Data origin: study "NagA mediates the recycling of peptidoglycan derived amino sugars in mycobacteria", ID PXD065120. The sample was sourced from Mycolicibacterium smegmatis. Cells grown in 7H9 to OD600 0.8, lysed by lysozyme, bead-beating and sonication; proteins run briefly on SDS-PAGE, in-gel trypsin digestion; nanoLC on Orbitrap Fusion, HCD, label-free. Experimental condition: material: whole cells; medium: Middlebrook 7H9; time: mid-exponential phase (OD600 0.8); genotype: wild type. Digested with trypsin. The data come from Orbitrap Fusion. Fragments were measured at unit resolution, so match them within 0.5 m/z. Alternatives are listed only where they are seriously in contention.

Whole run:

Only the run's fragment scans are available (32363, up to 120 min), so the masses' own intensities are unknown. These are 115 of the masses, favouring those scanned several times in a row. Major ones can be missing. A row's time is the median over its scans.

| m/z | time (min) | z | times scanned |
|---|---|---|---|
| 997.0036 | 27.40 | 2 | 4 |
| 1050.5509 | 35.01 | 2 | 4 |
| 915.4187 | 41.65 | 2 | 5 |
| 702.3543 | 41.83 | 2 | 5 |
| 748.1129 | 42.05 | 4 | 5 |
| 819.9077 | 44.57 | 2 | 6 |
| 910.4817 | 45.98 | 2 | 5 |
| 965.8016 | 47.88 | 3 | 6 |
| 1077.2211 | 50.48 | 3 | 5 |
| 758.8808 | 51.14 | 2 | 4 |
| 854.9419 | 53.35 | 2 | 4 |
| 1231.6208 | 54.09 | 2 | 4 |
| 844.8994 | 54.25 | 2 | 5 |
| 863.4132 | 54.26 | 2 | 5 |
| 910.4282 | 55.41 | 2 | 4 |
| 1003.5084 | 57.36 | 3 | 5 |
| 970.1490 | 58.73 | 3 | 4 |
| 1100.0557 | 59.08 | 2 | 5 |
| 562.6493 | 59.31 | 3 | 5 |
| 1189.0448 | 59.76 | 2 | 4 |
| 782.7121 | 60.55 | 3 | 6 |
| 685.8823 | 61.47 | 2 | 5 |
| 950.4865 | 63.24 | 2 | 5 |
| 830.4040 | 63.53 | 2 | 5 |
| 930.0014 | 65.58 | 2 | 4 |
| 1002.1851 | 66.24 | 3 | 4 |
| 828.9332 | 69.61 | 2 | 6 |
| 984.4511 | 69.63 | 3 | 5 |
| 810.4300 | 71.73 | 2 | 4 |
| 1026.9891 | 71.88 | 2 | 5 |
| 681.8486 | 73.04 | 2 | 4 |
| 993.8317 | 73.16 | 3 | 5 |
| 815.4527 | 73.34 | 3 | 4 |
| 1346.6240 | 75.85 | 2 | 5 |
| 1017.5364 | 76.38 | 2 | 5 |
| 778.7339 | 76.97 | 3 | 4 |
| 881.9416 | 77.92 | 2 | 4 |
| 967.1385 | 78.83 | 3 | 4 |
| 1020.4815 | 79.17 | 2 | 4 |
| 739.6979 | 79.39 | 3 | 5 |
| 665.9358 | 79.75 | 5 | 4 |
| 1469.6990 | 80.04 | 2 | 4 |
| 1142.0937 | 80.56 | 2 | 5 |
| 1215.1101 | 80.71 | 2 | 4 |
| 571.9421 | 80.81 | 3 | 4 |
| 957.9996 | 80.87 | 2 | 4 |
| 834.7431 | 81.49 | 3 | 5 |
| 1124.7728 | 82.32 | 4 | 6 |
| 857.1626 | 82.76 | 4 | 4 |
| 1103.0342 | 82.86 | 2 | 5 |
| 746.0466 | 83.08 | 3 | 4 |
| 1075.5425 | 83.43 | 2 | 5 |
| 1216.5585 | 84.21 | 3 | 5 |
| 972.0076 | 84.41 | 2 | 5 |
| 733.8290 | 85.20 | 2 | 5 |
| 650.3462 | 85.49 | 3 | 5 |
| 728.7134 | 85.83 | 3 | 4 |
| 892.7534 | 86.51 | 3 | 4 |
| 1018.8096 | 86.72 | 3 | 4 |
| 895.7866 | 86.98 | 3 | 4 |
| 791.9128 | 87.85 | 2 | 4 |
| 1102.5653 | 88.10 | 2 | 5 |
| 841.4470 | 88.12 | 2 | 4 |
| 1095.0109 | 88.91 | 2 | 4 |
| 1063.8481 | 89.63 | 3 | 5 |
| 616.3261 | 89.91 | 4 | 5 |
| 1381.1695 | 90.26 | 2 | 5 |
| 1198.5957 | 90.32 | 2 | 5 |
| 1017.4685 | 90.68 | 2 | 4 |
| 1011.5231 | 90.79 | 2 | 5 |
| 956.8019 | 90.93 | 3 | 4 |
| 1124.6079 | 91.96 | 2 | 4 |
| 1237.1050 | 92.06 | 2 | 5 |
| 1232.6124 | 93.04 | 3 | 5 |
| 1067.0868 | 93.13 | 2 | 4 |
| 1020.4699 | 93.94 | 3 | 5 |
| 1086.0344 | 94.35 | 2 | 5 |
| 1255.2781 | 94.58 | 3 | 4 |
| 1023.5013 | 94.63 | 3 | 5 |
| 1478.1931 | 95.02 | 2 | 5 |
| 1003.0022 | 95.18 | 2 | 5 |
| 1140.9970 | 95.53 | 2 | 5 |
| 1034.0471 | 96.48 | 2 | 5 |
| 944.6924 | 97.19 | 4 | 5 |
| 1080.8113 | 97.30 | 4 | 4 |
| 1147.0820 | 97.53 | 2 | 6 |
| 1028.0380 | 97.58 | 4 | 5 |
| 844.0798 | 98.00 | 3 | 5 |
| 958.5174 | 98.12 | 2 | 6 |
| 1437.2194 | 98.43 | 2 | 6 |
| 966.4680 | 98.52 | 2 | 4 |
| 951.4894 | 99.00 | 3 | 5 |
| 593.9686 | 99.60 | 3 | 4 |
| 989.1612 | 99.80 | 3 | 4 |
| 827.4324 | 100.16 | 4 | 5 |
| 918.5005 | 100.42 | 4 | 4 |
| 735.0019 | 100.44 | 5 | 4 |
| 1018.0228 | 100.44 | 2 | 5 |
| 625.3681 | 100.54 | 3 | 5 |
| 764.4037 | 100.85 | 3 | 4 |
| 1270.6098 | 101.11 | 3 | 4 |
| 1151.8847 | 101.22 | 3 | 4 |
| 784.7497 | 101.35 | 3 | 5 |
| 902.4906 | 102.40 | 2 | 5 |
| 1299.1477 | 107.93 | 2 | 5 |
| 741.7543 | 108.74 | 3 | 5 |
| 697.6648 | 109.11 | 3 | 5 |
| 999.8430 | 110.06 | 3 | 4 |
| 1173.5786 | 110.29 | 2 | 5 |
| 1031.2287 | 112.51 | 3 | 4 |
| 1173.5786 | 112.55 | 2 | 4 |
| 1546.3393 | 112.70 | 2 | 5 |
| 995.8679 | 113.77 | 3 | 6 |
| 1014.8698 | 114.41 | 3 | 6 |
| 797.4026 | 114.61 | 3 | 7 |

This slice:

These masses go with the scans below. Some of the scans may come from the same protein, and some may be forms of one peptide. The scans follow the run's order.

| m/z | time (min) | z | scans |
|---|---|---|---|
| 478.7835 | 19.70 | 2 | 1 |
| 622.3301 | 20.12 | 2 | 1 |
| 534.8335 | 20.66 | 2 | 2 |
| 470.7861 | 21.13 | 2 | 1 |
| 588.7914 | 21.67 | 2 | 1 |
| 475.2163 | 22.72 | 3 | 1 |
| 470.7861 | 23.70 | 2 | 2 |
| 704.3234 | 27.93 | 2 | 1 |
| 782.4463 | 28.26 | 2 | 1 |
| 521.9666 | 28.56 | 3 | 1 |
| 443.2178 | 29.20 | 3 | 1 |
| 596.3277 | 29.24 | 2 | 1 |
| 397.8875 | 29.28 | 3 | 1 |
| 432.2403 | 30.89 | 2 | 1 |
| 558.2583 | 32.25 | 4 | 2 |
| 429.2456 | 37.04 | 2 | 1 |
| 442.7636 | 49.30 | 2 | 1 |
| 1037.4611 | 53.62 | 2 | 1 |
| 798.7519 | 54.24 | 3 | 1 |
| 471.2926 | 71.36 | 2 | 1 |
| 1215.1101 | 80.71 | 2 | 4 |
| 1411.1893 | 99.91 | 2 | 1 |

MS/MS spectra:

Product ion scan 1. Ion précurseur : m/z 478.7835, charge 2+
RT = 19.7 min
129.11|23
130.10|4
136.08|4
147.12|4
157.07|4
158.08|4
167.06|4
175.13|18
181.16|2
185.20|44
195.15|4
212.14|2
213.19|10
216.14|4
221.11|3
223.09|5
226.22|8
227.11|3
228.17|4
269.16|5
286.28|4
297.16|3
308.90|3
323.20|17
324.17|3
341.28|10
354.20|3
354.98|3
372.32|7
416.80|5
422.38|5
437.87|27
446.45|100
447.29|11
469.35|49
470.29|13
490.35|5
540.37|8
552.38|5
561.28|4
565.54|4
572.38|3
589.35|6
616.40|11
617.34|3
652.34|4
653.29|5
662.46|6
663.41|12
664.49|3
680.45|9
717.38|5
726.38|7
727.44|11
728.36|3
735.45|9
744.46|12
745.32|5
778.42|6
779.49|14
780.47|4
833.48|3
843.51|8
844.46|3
Assigned peaks: 469.35 (y4), 185.20 (a2), 129.11 (y1-H2O), 323.20 (b3-H2O), 744.46 (y6), 727.44 (y6-NH3), 616.40 (y5), 341.28 (b3), 213.19 (b2), 843.51 (y7), 372.32 (y3), 745.32 (y6 M+1), 195.15 (b2-H2O), 147.12 (y1), 728.36 (y6-NH3 M+1), 617.34 (y5 M+1), 844.46 (y7 M+1)
Best match: IVQM(+15.99)PPKK (confidence 0.99)

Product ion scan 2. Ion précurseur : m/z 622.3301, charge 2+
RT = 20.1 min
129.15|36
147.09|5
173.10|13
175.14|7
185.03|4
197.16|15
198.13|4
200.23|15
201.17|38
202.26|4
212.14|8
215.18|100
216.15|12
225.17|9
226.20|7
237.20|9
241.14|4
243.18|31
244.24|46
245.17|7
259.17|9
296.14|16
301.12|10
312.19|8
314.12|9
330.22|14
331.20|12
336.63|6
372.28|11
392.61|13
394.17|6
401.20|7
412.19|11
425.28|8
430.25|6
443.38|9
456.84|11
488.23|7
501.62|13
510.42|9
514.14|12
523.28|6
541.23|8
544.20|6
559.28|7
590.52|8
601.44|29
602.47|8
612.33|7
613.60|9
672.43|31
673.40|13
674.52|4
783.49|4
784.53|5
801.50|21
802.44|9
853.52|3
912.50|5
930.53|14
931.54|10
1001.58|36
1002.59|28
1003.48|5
Assigned peaks: 215.18 (a2), 244.24 (y2), 129.15 (y1-H2O), 1001.58 (y10), 672.43 (y7), 243.18 (b2), 601.44 (y6), 1002.59 (y10 M+1), 801.50 (y8), 296.14 (b3-H2O), 930.53 (y9), 673.40 (y7 M+1), 372.28 (y3), 931.54 (y9 M+1), 443.38 (y4), 314.12 (b3), 802.44 (y8 M+1), 613.60 (p-H2O++), 225.17 (b2-H2O), 602.47 (y6 M+1), 912.50 (y9-H2O), 147.09 (y1), 784.53 (y8-NH3)
Best match: EIAEEAGTAKPK (confidence 0.99)

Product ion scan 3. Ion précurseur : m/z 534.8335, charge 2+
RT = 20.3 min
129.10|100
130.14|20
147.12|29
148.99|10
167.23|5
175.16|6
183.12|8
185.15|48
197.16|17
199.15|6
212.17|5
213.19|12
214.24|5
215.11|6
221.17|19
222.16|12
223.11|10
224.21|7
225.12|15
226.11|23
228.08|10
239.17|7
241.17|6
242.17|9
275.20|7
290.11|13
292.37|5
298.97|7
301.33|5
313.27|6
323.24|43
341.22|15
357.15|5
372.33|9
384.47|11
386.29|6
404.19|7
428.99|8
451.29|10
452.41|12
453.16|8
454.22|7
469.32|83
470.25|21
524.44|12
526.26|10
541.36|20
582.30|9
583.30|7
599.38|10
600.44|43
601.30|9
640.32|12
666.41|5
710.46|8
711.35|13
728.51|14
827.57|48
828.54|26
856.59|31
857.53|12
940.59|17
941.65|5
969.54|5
Against scan 1, this peptide measures about 112.10 Da heavier. The peaks in common include that scan's y1, y3 and y4. Moved by the same mass: that scan's y5 to 728.51 (y6 here).
Assigned peaks: 129.10 (y1-H2O), 469.32 (y4), 827.57 (y7), 323.24 (b3-H2O), 600.44 (y5), 147.12 (y1), 828.54 (y7 M+1), 470.25 (y4 M+1), 940.59 (y8), 225.12 (b2-NH3), 341.22 (b3), 728.51 (y6), 711.35 (y6-NH3), 452.41 (b4-NH3 or y4-NH3), 451.29 (b4-H2O), 601.30 (y5 M+1), 372.33 (y3), 242.17 (b2), 275.20 (y2), 313.27 (a3), 941.65 (y8 M+1)
Best match: KIVQMPPKK (confidence 0.99)

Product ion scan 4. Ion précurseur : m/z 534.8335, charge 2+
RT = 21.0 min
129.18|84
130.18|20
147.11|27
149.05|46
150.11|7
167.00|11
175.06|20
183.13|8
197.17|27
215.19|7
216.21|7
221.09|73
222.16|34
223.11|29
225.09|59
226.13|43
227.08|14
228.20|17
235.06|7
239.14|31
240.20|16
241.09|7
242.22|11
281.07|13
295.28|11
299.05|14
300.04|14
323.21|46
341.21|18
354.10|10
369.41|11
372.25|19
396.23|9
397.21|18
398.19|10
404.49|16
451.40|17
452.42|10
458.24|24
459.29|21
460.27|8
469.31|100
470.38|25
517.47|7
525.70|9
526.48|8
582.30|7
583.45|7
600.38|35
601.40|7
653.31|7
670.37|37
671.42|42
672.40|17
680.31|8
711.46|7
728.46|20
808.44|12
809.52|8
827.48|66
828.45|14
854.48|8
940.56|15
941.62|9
Same precursor as scan 3. Recurring here: scan 3's b3, y1, y3, y4, y5, y6, y7 and y8.
Assigned peaks: 469.31 (y4), 129.18 (y1-H2O), 827.48 (y7), 225.09 (b2-NH3), 323.21 (b3-H2O), 600.38 (y5), 147.11 (y1), 470.38 (y4 M+1), 728.46 (y6), 372.25 (y3), 341.21 (b3), 940.56 (y8), 828.45 (y7 M+1), 242.22 (b2), 525.70 (p-H2O++), 941.62 (y8 M+1), 680.31 (b6-NH3), 601.40 (y5 M+1), 711.46 (y6-NH3)
Best match: KIVQMPPKK (confidence 0.99)

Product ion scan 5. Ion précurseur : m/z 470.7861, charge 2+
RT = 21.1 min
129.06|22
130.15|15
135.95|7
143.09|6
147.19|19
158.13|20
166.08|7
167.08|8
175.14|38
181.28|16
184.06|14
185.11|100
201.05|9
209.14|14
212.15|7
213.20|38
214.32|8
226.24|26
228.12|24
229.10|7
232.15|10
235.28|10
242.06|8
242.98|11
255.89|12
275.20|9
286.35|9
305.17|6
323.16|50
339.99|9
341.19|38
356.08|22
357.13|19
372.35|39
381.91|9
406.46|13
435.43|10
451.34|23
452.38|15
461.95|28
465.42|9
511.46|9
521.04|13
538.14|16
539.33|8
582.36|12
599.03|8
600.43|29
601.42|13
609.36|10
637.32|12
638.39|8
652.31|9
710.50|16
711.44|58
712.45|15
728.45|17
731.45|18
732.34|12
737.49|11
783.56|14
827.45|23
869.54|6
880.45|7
Against scan 1, this peptide measures about 15.99 Da lighter. Recurring here: scan 1's b2, b3, y1 and y3. Shifted by that mass: that scan's y5 to 600.43, y6 to 728.45, y7 to 827.45.
Assigned peaks: 185.11 (a2), 711.44 (y6-NH3), 323.16 (b3-H2O), 372.35 (y3), 341.19 (b3), 213.20 (b2), 600.43 (y5), 461.95 (p-H2O++), 827.45 (y7), 147.19 (y1), 728.45 (y6), 712.45 (y6-NH3 M+1), 601.42 (y5 M+1), 235.28 (y4++), 275.20 (y2)
Best match: IVQMPPKK (confidence 0.99)

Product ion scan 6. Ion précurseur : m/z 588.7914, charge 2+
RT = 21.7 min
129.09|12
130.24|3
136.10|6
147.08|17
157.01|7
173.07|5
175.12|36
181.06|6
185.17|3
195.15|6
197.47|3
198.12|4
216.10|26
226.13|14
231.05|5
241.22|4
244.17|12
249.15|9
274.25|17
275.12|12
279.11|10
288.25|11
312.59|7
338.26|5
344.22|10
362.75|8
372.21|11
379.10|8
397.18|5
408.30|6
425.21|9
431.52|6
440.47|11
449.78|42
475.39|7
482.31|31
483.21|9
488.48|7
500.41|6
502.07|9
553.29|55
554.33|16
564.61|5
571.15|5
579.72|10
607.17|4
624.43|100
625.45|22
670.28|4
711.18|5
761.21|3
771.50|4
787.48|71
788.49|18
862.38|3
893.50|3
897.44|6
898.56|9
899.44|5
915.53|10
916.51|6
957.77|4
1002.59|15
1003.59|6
Assigned peaks: 624.43 (y6), 787.48 (y7), 553.29 (y5 or b5), 175.12 (b2 or y1), 482.31 (y4), 625.45 (y6 M+1), 788.49 (y7 M+1), 147.08 (a2), 1002.59 (y9), 244.17 (b3-H2O), 288.25 (y2), 372.21 (b4-H2O), 915.53 (y8), 579.72 (p-H2O++), 502.07 (y9++ or b10++), 425.21 (y3), 898.56 (y8-NH3), 483.21 (y4 M+1), 1003.59 (y9 M+1), 136.10 (Y immonium), 408.30 (y3-NH3), 916.51 (y8 M+1), 899.44 (y8-NH3 M+1)
Best match: SSSQYAAGHLR (confidence 0.99)

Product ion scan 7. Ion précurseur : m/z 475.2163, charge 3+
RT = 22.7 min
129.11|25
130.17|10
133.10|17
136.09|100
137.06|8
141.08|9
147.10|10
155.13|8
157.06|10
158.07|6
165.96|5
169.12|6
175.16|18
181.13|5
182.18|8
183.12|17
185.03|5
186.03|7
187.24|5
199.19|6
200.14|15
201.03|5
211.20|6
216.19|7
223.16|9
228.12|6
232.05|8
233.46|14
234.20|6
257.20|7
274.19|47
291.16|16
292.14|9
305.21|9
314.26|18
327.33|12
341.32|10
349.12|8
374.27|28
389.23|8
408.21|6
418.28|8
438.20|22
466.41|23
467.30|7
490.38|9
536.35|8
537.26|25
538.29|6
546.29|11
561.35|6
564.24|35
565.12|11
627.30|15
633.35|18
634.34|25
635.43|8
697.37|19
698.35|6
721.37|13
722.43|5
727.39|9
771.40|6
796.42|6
Assigned peaks: 136.09 (Y immonium), 564.24 (b6), 537.26 (y5), 129.11 (y1-H2O), 466.41 (y8++), 438.20 (y4), 697.37 (y6), 291.16 (y3), 565.12 (b6 M+1), 546.29 (b6-H2O), 147.10 (y1), 727.39 (b7), 418.28 (b4-H2O), 349.12 (y6++), 538.29 (y5 M+1), 234.20 (y2), 408.21 (a4), 698.35 (y6 M+1), 199.19 (b2-NH3)
Best match: KSYGGAYC(+57.02)VM(+15.99)GSK (confidence 0.99)

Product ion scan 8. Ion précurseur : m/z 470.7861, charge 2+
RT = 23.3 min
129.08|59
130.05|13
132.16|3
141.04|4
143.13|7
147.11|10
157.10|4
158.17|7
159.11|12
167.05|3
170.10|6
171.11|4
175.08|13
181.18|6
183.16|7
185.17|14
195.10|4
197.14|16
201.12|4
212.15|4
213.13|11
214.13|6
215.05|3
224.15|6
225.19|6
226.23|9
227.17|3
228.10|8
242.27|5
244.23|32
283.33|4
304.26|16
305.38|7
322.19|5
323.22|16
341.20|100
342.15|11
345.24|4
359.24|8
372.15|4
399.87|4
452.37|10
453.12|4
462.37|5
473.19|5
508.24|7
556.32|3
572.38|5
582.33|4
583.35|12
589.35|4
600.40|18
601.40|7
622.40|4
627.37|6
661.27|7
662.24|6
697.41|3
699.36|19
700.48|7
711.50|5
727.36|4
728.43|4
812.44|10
Compared with scan 3, the neutral mass is about 128.09 Da lighter. The peaks in common include that scan's b2 and y1. Moved by the same mass: scan 3's y3 to 244.23 (y2 here), y7 to 699.36 (y6 here), y8 to 812.44 (y7 here).
Assigned peaks: 341.20 (y3 or b3), 129.08 (y1-H2O), 244.23 (y2), 699.36 (y6), 600.40 (y5 or b5), 323.22 (b3-H2O or y3-H2O), 583.35 (b5-NH3), 452.37 (b4-NH3), 812.44 (y7), 147.11 (y1), 226.23 (y2-H2O or b4-H2O++), 700.48 (y6 M+1), 225.19 (b2-NH3), 224.15 (b2-H2O), 242.27 (b2), 572.38 (a5), 697.41 (b6)
Best match: KIVQMPPK (confidence 0.99)

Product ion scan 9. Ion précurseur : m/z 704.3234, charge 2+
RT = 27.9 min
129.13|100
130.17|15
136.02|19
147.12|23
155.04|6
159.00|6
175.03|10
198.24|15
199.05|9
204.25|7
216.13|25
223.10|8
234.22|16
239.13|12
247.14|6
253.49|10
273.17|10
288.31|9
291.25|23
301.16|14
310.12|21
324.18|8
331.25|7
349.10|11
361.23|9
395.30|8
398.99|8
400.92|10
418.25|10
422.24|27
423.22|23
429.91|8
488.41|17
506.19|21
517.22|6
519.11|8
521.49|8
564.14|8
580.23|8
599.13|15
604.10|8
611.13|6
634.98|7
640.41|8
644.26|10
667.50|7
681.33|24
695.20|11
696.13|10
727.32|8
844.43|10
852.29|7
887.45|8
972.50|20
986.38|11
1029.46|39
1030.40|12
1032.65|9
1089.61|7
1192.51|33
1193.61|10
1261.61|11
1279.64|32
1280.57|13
Against scan 7, this peptide measures about 15.99 Da lighter. Recurring here: that scan's b7, y1, y2 and y3. Shifted by that mass: scan 7's y4 to 422.24, y5 to 521.49, y6 to 681.33.
Assigned peaks: 129.13 (y1-H2O), 1029.46 (y10), 1192.51 (y11), 1279.64 (y12), 422.24 (y4), 216.13 (b2), 681.33 (y6), 291.25 (y3), 147.12 (y1), 972.50 (y9), 136.02 (Y immonium), 234.22 (y2), 198.24 (b2-H2O), 1280.57 (y12 M+1), 1030.40 (y10 M+1), 986.38 (b9), 695.20 (p-H2O++), 1261.61 (b12), 273.17 (y3-H2O), 844.43 (y7), 418.25 (b4-H2O), 1193.61 (y11 M+1), 361.23 (b3-H2O), 640.41 (y12++), 887.45 (b8), 727.32 (b7), 521.49 (y5), 1089.61 (a10)
Best match: KSYGGAYC(+57.02)VMGSK (confidence 0.99)

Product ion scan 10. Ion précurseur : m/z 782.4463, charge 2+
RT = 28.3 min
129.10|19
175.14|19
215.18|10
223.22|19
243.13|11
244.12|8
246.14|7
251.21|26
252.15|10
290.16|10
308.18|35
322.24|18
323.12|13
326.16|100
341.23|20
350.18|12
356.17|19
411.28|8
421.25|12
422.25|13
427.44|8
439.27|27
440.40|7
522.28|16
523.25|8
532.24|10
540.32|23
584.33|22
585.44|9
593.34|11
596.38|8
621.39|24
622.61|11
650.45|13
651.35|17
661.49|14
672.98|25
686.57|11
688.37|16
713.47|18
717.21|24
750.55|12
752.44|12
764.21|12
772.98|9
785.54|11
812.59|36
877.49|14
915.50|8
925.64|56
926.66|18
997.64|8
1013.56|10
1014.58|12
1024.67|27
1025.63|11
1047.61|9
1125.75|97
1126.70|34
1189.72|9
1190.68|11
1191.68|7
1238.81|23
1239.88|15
Assigned peaks: 326.16 (b3), 1125.75 (y10), 925.64 (y8), 812.59 (y7), 308.18 (b3-H2O), 1126.70 (y10 M+1), 439.27 (b4), 1024.67 (y9), 621.39 (b6-H2O), 540.32 (b5), 1238.81 (y11), 584.33 (y5), 341.23 (y3), 129.10 (y1-H2O), 926.66 (y8 M+1), 713.47 (y6), 522.28 (b5-H2O), 1239.88 (y11 M+1), 421.25 (b4-H2O), 752.44 (b7), 1025.63 (y9 M+1), 585.44 (y5 M+1), 411.28 (a4), 523.25 (b5-H2O M+1), 440.40 (b4 M+1)
Best match: TSHITVIVESRPPK (confidence 0.99)

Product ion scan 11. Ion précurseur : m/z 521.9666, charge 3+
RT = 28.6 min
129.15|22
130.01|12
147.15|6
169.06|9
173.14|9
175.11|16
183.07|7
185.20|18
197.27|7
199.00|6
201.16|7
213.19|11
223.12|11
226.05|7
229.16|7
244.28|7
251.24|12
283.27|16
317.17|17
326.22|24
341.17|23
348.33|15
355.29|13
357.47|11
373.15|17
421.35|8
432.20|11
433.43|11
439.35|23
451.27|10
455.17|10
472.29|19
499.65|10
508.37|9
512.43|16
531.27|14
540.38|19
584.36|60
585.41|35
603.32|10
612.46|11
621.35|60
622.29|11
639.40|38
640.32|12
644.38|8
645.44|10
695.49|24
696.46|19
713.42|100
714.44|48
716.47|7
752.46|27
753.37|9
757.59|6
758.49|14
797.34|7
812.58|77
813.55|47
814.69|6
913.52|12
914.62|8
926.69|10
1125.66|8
Same neutral mass as scan 10, in a different charge state and at about the same time. The peaks in common include scan 10's b4, b5, b7, y3, y5, y6, y7 and y10.
Assigned peaks: 713.42 (y6), 812.58 (y7), 584.36 (y5), 621.35 (b6-H2O), 714.44 (y6 M+1), 813.55 (y7 M+1), 639.40 (b6), 752.46 (b7), 326.22 (b3), 695.49 (y6-H2O), 341.17 (y3), 439.35 (b4), 129.15 (y1-H2O), 540.38 (b5), 640.32 (b6 M+1), 357.47 (y6++), 622.29 (b6-H2O M+1), 612.46 (b11++), 753.37 (b7 M+1), 421.35 (b4-H2O), 1125.66 (y10), 244.28 (y2), 147.15 (y1)
Best match: TSHITVIVESRPPK (confidence 0.99)

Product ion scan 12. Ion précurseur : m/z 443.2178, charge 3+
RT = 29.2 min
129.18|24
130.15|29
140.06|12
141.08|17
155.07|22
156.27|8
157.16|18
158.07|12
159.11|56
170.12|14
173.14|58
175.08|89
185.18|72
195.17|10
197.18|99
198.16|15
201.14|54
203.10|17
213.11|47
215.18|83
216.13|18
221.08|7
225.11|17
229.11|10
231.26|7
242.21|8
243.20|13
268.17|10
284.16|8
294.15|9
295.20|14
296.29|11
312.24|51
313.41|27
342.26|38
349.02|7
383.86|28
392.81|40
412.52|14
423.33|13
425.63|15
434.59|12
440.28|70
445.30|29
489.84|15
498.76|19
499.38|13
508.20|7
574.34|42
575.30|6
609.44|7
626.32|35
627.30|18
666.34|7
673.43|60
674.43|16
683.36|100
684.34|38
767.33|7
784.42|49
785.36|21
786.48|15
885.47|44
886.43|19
Assigned peaks: 683.36 (y5), 175.08 (y1), 215.18 (a2), 440.28 (y3), 159.11 (W immonium), 312.24 (y2), 784.42 (y6), 885.47 (y7), 392.81 (y6++), 342.26 (y5++), 684.34 (y5 M+1), 626.32 (y4), 383.86 (y6-H2O++), 785.36 (y6 M+1), 886.43 (y7 M+1), 627.30 (y4 M+1), 225.11 (b2-H2O), 295.20 (y2-NH3), 243.20 (b2), 767.33 (y6-NH3), 666.34 (y5-NH3), 609.44 (y4-NH3)
Best match: ELAETTGWQHR (confidence 0.99)

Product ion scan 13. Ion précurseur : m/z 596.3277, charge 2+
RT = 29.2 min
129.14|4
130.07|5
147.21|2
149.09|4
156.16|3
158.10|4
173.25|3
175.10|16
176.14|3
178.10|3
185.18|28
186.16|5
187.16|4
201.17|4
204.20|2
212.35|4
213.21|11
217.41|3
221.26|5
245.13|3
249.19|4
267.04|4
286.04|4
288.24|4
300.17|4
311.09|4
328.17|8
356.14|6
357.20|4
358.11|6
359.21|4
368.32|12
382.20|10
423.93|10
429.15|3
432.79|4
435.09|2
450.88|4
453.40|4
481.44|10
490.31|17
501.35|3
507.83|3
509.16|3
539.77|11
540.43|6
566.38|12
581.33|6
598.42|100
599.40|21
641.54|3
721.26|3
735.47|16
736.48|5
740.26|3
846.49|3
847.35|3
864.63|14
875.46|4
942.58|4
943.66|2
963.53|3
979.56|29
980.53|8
Assigned peaks: 598.42 (y5), 979.56 (y8), 185.18 (a2), 599.40 (y5 M+1), 490.31 (y8++), 735.47 (y6), 175.10 (y1), 864.63 (y7), 566.38 (a5), 368.32 (y6++), 539.77 (y9++), 213.21 (b2), 423.93 (y7-H2O++), 481.44 (y8-H2O++), 980.53 (y8 M+1), 328.17 (b3), 736.48 (y6 M+1), 432.79 (y7++), 158.10 (y1-NH3), 288.24 (y2), 501.35 (y4), 846.49 (y7-H2O)
Best match: LVDEHPNVLR (confidence 0.99)

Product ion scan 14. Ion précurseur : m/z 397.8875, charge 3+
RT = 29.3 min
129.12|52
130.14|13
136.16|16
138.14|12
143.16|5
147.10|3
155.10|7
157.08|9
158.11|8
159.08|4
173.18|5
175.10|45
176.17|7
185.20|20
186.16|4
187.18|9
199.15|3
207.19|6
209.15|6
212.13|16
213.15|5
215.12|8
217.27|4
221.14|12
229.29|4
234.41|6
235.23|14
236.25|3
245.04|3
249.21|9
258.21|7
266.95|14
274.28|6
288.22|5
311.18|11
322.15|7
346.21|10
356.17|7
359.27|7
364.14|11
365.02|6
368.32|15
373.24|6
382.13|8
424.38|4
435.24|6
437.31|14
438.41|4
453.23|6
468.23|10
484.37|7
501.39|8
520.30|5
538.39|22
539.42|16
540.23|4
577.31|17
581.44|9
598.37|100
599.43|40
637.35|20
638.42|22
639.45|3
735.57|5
The same neutral mass as scan 13, in a different charge state and at about the same time. Recurring here: that scan's y1, y2, y4, y5, y6 and y6++.
Assigned peaks: 598.37 (y5), 175.10 (y1), 599.43 (y5 M+1), 185.20 (a2), 368.32 (y6++), 346.21 (b6++), 157.08 (y1-H2O), 501.39 (y4), 735.57 (y6), 288.22 (y2)
Best match: LVDEHPNVLR (confidence 0.99)

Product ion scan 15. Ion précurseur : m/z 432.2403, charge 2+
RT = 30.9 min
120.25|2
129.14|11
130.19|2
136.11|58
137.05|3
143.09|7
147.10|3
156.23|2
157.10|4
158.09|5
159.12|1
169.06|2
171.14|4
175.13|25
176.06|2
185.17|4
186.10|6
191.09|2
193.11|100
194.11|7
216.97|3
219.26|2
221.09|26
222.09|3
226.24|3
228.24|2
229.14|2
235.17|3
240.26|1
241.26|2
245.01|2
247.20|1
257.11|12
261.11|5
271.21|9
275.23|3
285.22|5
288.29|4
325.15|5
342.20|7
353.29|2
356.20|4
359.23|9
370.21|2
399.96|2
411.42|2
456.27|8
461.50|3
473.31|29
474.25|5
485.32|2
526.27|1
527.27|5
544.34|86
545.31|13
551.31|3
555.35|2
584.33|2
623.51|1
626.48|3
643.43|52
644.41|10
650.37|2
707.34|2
Assigned peaks: 193.11 (a2), 544.34 (y5), 136.11 (Y immonium), 643.43 (y6), 473.31 (y4), 221.09 (b2), 175.13 (y1), 545.31 (y5 M+1), 644.41 (y6 M+1), 359.23 (y3), 271.21 (y2-NH3), 456.27 (y4-NH3), 342.20 (y3-NH3), 527.27 (y5-NH3), 158.09 (y1-NH3), 474.25 (y4 M+1), 288.29 (y2), 157.10 (y1-H2O)
Best match: GYVANALR (confidence 0.99)

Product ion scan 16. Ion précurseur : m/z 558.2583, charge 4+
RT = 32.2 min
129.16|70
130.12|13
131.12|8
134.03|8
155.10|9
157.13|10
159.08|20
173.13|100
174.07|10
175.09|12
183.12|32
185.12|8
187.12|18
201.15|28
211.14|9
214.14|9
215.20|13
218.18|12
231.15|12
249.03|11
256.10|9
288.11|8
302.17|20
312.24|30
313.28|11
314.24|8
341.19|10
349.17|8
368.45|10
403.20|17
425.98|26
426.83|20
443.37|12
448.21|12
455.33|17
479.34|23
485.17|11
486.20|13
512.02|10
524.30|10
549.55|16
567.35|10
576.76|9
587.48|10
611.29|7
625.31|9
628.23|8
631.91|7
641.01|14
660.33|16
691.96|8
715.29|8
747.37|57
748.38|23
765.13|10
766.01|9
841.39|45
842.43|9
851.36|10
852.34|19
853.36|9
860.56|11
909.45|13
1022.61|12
Assigned peaks: 173.13 (a2), 129.16 (y1-H2O), 183.12 (b2-H2O), 201.15 (b2), 302.17 (b3), 852.34 (y8), 455.33 (y9++), 641.01 (y12++), 909.45 (y9), 486.20 (y4), 218.18 (y2), 1022.61 (y10), 175.09 (y3++), 341.19 (b4-H2O), 765.13 (y14++), 512.02 (y10++), 576.76 (y11++), 853.36 (y8 M+1), 349.17 (y3), 628.23 (b18+++), 631.91 (y12-H2O++)
Best match: TVTGEDVTM(+15.99)EELGGAHTHMAK (confidence 0.99)

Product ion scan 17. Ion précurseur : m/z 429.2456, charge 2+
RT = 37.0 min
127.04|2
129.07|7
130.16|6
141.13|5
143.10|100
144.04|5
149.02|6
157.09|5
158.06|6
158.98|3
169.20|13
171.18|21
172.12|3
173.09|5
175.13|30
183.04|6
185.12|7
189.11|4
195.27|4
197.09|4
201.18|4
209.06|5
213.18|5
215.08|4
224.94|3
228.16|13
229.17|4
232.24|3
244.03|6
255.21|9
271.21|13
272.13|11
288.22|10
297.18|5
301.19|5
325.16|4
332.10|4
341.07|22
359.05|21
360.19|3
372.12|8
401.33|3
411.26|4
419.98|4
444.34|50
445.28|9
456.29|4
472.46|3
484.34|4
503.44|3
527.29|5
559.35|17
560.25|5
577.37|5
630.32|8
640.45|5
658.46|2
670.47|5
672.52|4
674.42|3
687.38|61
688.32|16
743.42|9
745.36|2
Assigned peaks: 143.10 (a2), 687.38 (y7), 444.34 (y4), 175.13 (y1), 171.18 (b2), 559.35 (y5), 688.32 (y7 M+1), 228.16 (b3), 288.22 (y2), 445.28 (y4 M+1), 630.32 (y6), 158.06 (y1-NH3), 560.25 (y5 M+1), 157.09 (y1-H2O)
Best match: GLGADGVLR (confidence 0.99)

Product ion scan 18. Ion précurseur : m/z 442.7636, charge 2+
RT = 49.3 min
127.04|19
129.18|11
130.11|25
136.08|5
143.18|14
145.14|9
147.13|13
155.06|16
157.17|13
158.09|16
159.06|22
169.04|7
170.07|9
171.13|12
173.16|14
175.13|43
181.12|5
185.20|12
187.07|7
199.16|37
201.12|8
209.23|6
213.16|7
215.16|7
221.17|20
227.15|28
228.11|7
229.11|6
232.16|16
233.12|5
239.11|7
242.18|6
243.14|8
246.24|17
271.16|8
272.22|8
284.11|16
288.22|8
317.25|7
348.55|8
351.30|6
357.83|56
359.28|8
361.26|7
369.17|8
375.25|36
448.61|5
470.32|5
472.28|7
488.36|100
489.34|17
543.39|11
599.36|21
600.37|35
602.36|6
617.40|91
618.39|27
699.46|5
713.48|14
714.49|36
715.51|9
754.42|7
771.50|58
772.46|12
Assigned peaks: 488.36 (y4), 617.40 (y5), 771.50 (y7), 357.83 (y6++), 175.13 (y1), 375.25 (y3), 714.49 (y6), 600.37 (y5-NH3), 618.39 (y5 M+1), 599.36 (y5-H2O), 489.34 (y4 M+1), 158.09 (y1-NH3), 143.18 (a2), 157.17 (y1-H2O), 171.13 (b2), 772.46 (y7 M+1), 715.51 (y6 M+1), 288.22 (y2), 754.42 (y7-NH3), 470.32 (y4-H2O)
Best match: LGPELSLR (confidence 0.99)

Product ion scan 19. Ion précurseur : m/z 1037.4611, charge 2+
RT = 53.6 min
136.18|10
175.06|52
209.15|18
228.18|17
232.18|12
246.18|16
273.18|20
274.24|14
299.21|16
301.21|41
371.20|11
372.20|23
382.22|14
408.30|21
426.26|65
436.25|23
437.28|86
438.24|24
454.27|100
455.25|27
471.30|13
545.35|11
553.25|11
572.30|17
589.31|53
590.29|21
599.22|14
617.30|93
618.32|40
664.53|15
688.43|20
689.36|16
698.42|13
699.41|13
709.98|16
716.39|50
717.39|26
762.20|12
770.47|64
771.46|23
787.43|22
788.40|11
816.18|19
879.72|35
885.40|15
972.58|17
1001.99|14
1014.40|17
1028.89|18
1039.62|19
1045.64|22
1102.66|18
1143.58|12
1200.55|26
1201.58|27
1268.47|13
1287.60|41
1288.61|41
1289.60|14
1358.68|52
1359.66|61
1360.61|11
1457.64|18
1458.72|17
Assigned peaks: 454.27 (b5), 617.30 (b6), 437.28 (y3), 426.26 (a5), 770.47 (y6), 589.31 (a6), 1358.68 (y12), 175.06 (y1), 716.39 (b7), 1288.61 (y11 M+1), 1287.60 (y11), 618.32 (b6 M+1), 879.72 (y15++), 455.25 (b5 M+1), 1200.55 (y10), 717.39 (b7 M+1), 438.24 (y3 M+1), 436.25 (b5-H2O), 771.46 (y6 M+1), 787.43 (b8), 688.43 (a7), 1457.64 (y13), 1458.72 (y13 M+1), 1014.40 (y8), 572.30 (y9++), 228.18 (b3-H2O), 299.21 (b4-H2O), 246.18 (b3), 885.40 (y7), 274.24 (y2), 599.22 (b6-H2O), 699.41 (y5), 698.42 (b7-H2O), 1143.58 (y9), 788.40 (b8 M+1), 136.18 (Y immonium)
Best match: SGTAHYVASGEQ(+0.98)DAFDYVR (confidence 0.98)

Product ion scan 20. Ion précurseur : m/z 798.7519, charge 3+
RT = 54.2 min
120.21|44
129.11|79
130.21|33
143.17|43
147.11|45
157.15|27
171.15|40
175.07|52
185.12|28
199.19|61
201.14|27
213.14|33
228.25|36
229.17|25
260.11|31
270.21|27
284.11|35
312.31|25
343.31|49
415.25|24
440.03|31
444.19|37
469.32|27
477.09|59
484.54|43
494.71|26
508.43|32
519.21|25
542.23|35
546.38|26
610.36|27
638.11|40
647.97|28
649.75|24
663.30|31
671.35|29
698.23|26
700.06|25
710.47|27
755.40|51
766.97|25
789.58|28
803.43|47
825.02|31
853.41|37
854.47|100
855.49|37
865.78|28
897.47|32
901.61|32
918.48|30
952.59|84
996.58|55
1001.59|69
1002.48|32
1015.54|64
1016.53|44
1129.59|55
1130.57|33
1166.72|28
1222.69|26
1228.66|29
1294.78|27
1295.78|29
Assigned peaks: 1015.54 (y10), 996.58 (b9), 1129.59 (y11), 175.07 (y1), 803.43 (y8), 1016.53 (y10 M+1), 1130.57 (y11 M+1), 897.47 (b8), 508.43 (y10++), 825.02 (b16++), 918.48 (y9), 1228.66 (y12), 1166.72 (b11), 157.15 (y1-H2O), 700.06 (y14++)
Best match: YLHDGPLTVVAVNPDGTGGDLKR (confidence 0.90)

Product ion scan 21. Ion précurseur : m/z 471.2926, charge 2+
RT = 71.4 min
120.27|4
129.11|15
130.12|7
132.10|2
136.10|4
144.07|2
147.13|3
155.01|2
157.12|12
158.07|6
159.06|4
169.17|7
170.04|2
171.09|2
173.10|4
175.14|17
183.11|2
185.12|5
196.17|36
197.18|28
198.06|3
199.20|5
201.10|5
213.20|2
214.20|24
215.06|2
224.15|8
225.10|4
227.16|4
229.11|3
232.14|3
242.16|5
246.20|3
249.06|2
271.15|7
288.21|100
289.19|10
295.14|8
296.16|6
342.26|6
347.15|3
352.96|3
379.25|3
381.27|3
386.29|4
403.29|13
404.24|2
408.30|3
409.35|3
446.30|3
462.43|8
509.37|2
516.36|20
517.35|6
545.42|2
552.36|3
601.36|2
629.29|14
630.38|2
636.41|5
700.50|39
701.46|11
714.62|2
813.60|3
Assigned peaks: 288.21 (y2), 700.50 (y6), 214.20 (a2), 516.36 (y4), 175.14 (y1), 629.29 (y5), 403.29 (y3), 157.12 (y1-H2O), 701.46 (y6 M+1), 224.15 (b2-H2O), 462.43 (p-H2O++), 295.14 (b3-H2O), 271.15 (y2-NH3), 517.35 (y4 M+1), 242.16 (b2), 636.41 (b6-H2O), 386.29 (y3-NH3), 408.30 (b4-H2O), 813.60 (y7), 404.24 (y3 M+1), 630.38 (y5 M+1)
Best match: QIALLDLR (confidence 0.99)

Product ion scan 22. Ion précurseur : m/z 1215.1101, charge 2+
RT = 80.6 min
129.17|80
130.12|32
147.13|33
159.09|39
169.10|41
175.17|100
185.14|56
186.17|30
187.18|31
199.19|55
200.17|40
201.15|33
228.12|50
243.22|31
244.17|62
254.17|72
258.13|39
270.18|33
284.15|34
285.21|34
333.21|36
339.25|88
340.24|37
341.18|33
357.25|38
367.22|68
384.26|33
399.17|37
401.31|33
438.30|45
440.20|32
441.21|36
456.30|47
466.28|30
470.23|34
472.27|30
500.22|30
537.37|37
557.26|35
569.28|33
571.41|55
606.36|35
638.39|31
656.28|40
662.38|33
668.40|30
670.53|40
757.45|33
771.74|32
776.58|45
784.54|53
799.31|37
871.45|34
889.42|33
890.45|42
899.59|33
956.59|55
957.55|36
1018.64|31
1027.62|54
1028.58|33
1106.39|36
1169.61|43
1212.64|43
Assigned peaks: 254.17 (b3), 367.22 (b4), 776.58 (y7), 169.10 (a2), 537.37 (b6), 1106.39 (y10), 147.13 (y1), 889.42 (y8), 466.28 (b5)
Best match: PVGIVANQPTQFAGC(+57.02)LDINASEK (confidence 0.90)

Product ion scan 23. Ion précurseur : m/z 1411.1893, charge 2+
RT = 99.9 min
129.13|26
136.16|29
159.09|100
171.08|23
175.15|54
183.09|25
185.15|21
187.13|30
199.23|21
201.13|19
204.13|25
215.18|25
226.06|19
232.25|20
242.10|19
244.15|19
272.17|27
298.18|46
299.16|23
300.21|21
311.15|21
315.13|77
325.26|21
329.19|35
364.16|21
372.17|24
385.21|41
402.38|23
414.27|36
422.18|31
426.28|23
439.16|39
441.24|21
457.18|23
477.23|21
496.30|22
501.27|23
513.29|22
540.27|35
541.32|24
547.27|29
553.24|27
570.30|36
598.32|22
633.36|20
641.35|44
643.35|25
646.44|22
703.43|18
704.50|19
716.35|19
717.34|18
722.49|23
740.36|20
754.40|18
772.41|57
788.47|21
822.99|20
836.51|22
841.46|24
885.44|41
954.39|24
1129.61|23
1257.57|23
Assigned peaks: 159.09 (W immonium), 772.41 (y6), 175.15 (y1), 641.35 (y5), 385.21 (b3), 885.44 (y7), 439.16 (y3), 570.30 (b5), 540.27 (y4), 422.18 (y3-NH3), 136.16 (Y immonium), 553.24 (b5-NH3), 841.46 (b8-H2O), 171.08 (a2), 1257.57 (y10), 1129.61 (y9), 513.29 (b4), 496.30 (b4-NH3), 199.23 (b2), 740.36 (b7-H2O)
Best match: VVWQGSTTISGATLYQEDIMTTYTR (confidence 0.99)

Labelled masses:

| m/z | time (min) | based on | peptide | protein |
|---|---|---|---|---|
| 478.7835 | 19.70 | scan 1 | IVQM(+15.99)PPKK | Propionyl-CoA carboxylase beta chain (A0QTE7) |
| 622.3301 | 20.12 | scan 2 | EIAEEAGTAKPK | Transcriptional regulator, TetR family (I7FAZ6) |
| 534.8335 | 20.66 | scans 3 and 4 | KIVQMPPKK | Propionyl-CoA carboxylase beta chain (A0QTE7) |
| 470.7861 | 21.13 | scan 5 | IVQMPPKK | Propionyl-CoA carboxylase beta chain (A0QTE7) |
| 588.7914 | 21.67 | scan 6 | SSSQYAAGHLR | Rhodanese-like protein (I7GCJ2) |
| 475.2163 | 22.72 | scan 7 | KSYGGAYC(+57.02)VM(+15.99)GSK | Propionyl-CoA carboxylase beta chain (A0QTE7) |
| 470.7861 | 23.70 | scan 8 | KIVQMPPK | Propionyl-CoA carboxylase beta chain (A0QTE7) |
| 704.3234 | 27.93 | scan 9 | KSYGGAYC(+57.02)VMGSK | Propionyl-CoA carboxylase beta chain (A0QTE7) |
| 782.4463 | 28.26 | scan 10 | TSHITVIVESRPPK | rplV |
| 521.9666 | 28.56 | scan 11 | TSHITVIVESRPPK | rplV |
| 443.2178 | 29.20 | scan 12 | ELAETTGWQHR | Uncharacterized protein (I7G314) |
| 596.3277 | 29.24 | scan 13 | LVDEHPNVLR | Transcriptional regulator, TetR family (I7FAZ6) |
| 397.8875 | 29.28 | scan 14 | LVDEHPNVLR | Transcriptional regulator, TetR family (I7FAZ6) |
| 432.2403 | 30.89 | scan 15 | GYVANALR | Propionyl-CoA carboxylase beta chain (A0QTE7) |
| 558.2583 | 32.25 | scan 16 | TVTGEDVTM(+15.99)EELGGAHTHMAK | Propionyl-CoA carboxylase beta chain (A0QTE7) |
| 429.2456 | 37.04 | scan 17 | GLGADGVLR | dapF |
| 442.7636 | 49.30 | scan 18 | LGPELSLR | Transcriptional regulator, TetR family (I7FAZ6) |
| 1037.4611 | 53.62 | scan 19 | SGTAHYVASGEQ(+0.98)DAFDYVR | Propionyl-CoA carboxylase beta chain (A0QTE7) |
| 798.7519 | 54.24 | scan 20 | YLHDGPLTVVAVNPDGTGGDLKR | Rhodanese-like protein (I7GCJ2) |
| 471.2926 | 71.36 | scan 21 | QIALLDLR | Rhodanese-like protein (I7GCJ2) |
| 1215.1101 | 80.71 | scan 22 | PVGIVANQPTQFAGC(+57.02)LDINASEK | Propionyl-CoA carboxylase beta chain (A0QTE7) |
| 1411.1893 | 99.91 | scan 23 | VVWQGSTTISGATLYQEDIMTTYTR | Uncharacterized protein (I7G314) |

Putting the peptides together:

- Scans 1, 3, 4, 5, 7, 8, 9, 15, 16, 19 and 22: 8 peptides of Propionyl-CoA carboxylase beta chain (MSMEG_1813, A0QTE7). These scans cover residues 217-256, 342-364, 424-436, 516-523 and 528-536 of its 542 residues.
- Scans 2, 13, 14 and 18: 3 peptides of Transcriptional regulator, TetR family (MSMEI_0999, I7FAZ6). These scans cover residues 45-64 and 116-125 of its 245 residues.
- Scans 6, 20 and 21: 3 peptides of Rhodanese-like protein (MSMEI_4477, I7GCJ2). These scans cover residues 20-27, 341-363 and 395-405 of its 518 residues.
- Scans 12 and 23: 2 peptides of Uncharacterized protein (MSMEI_3434, I7G314). These scans cover residues 13-23 and 40-64 of its 75 residues.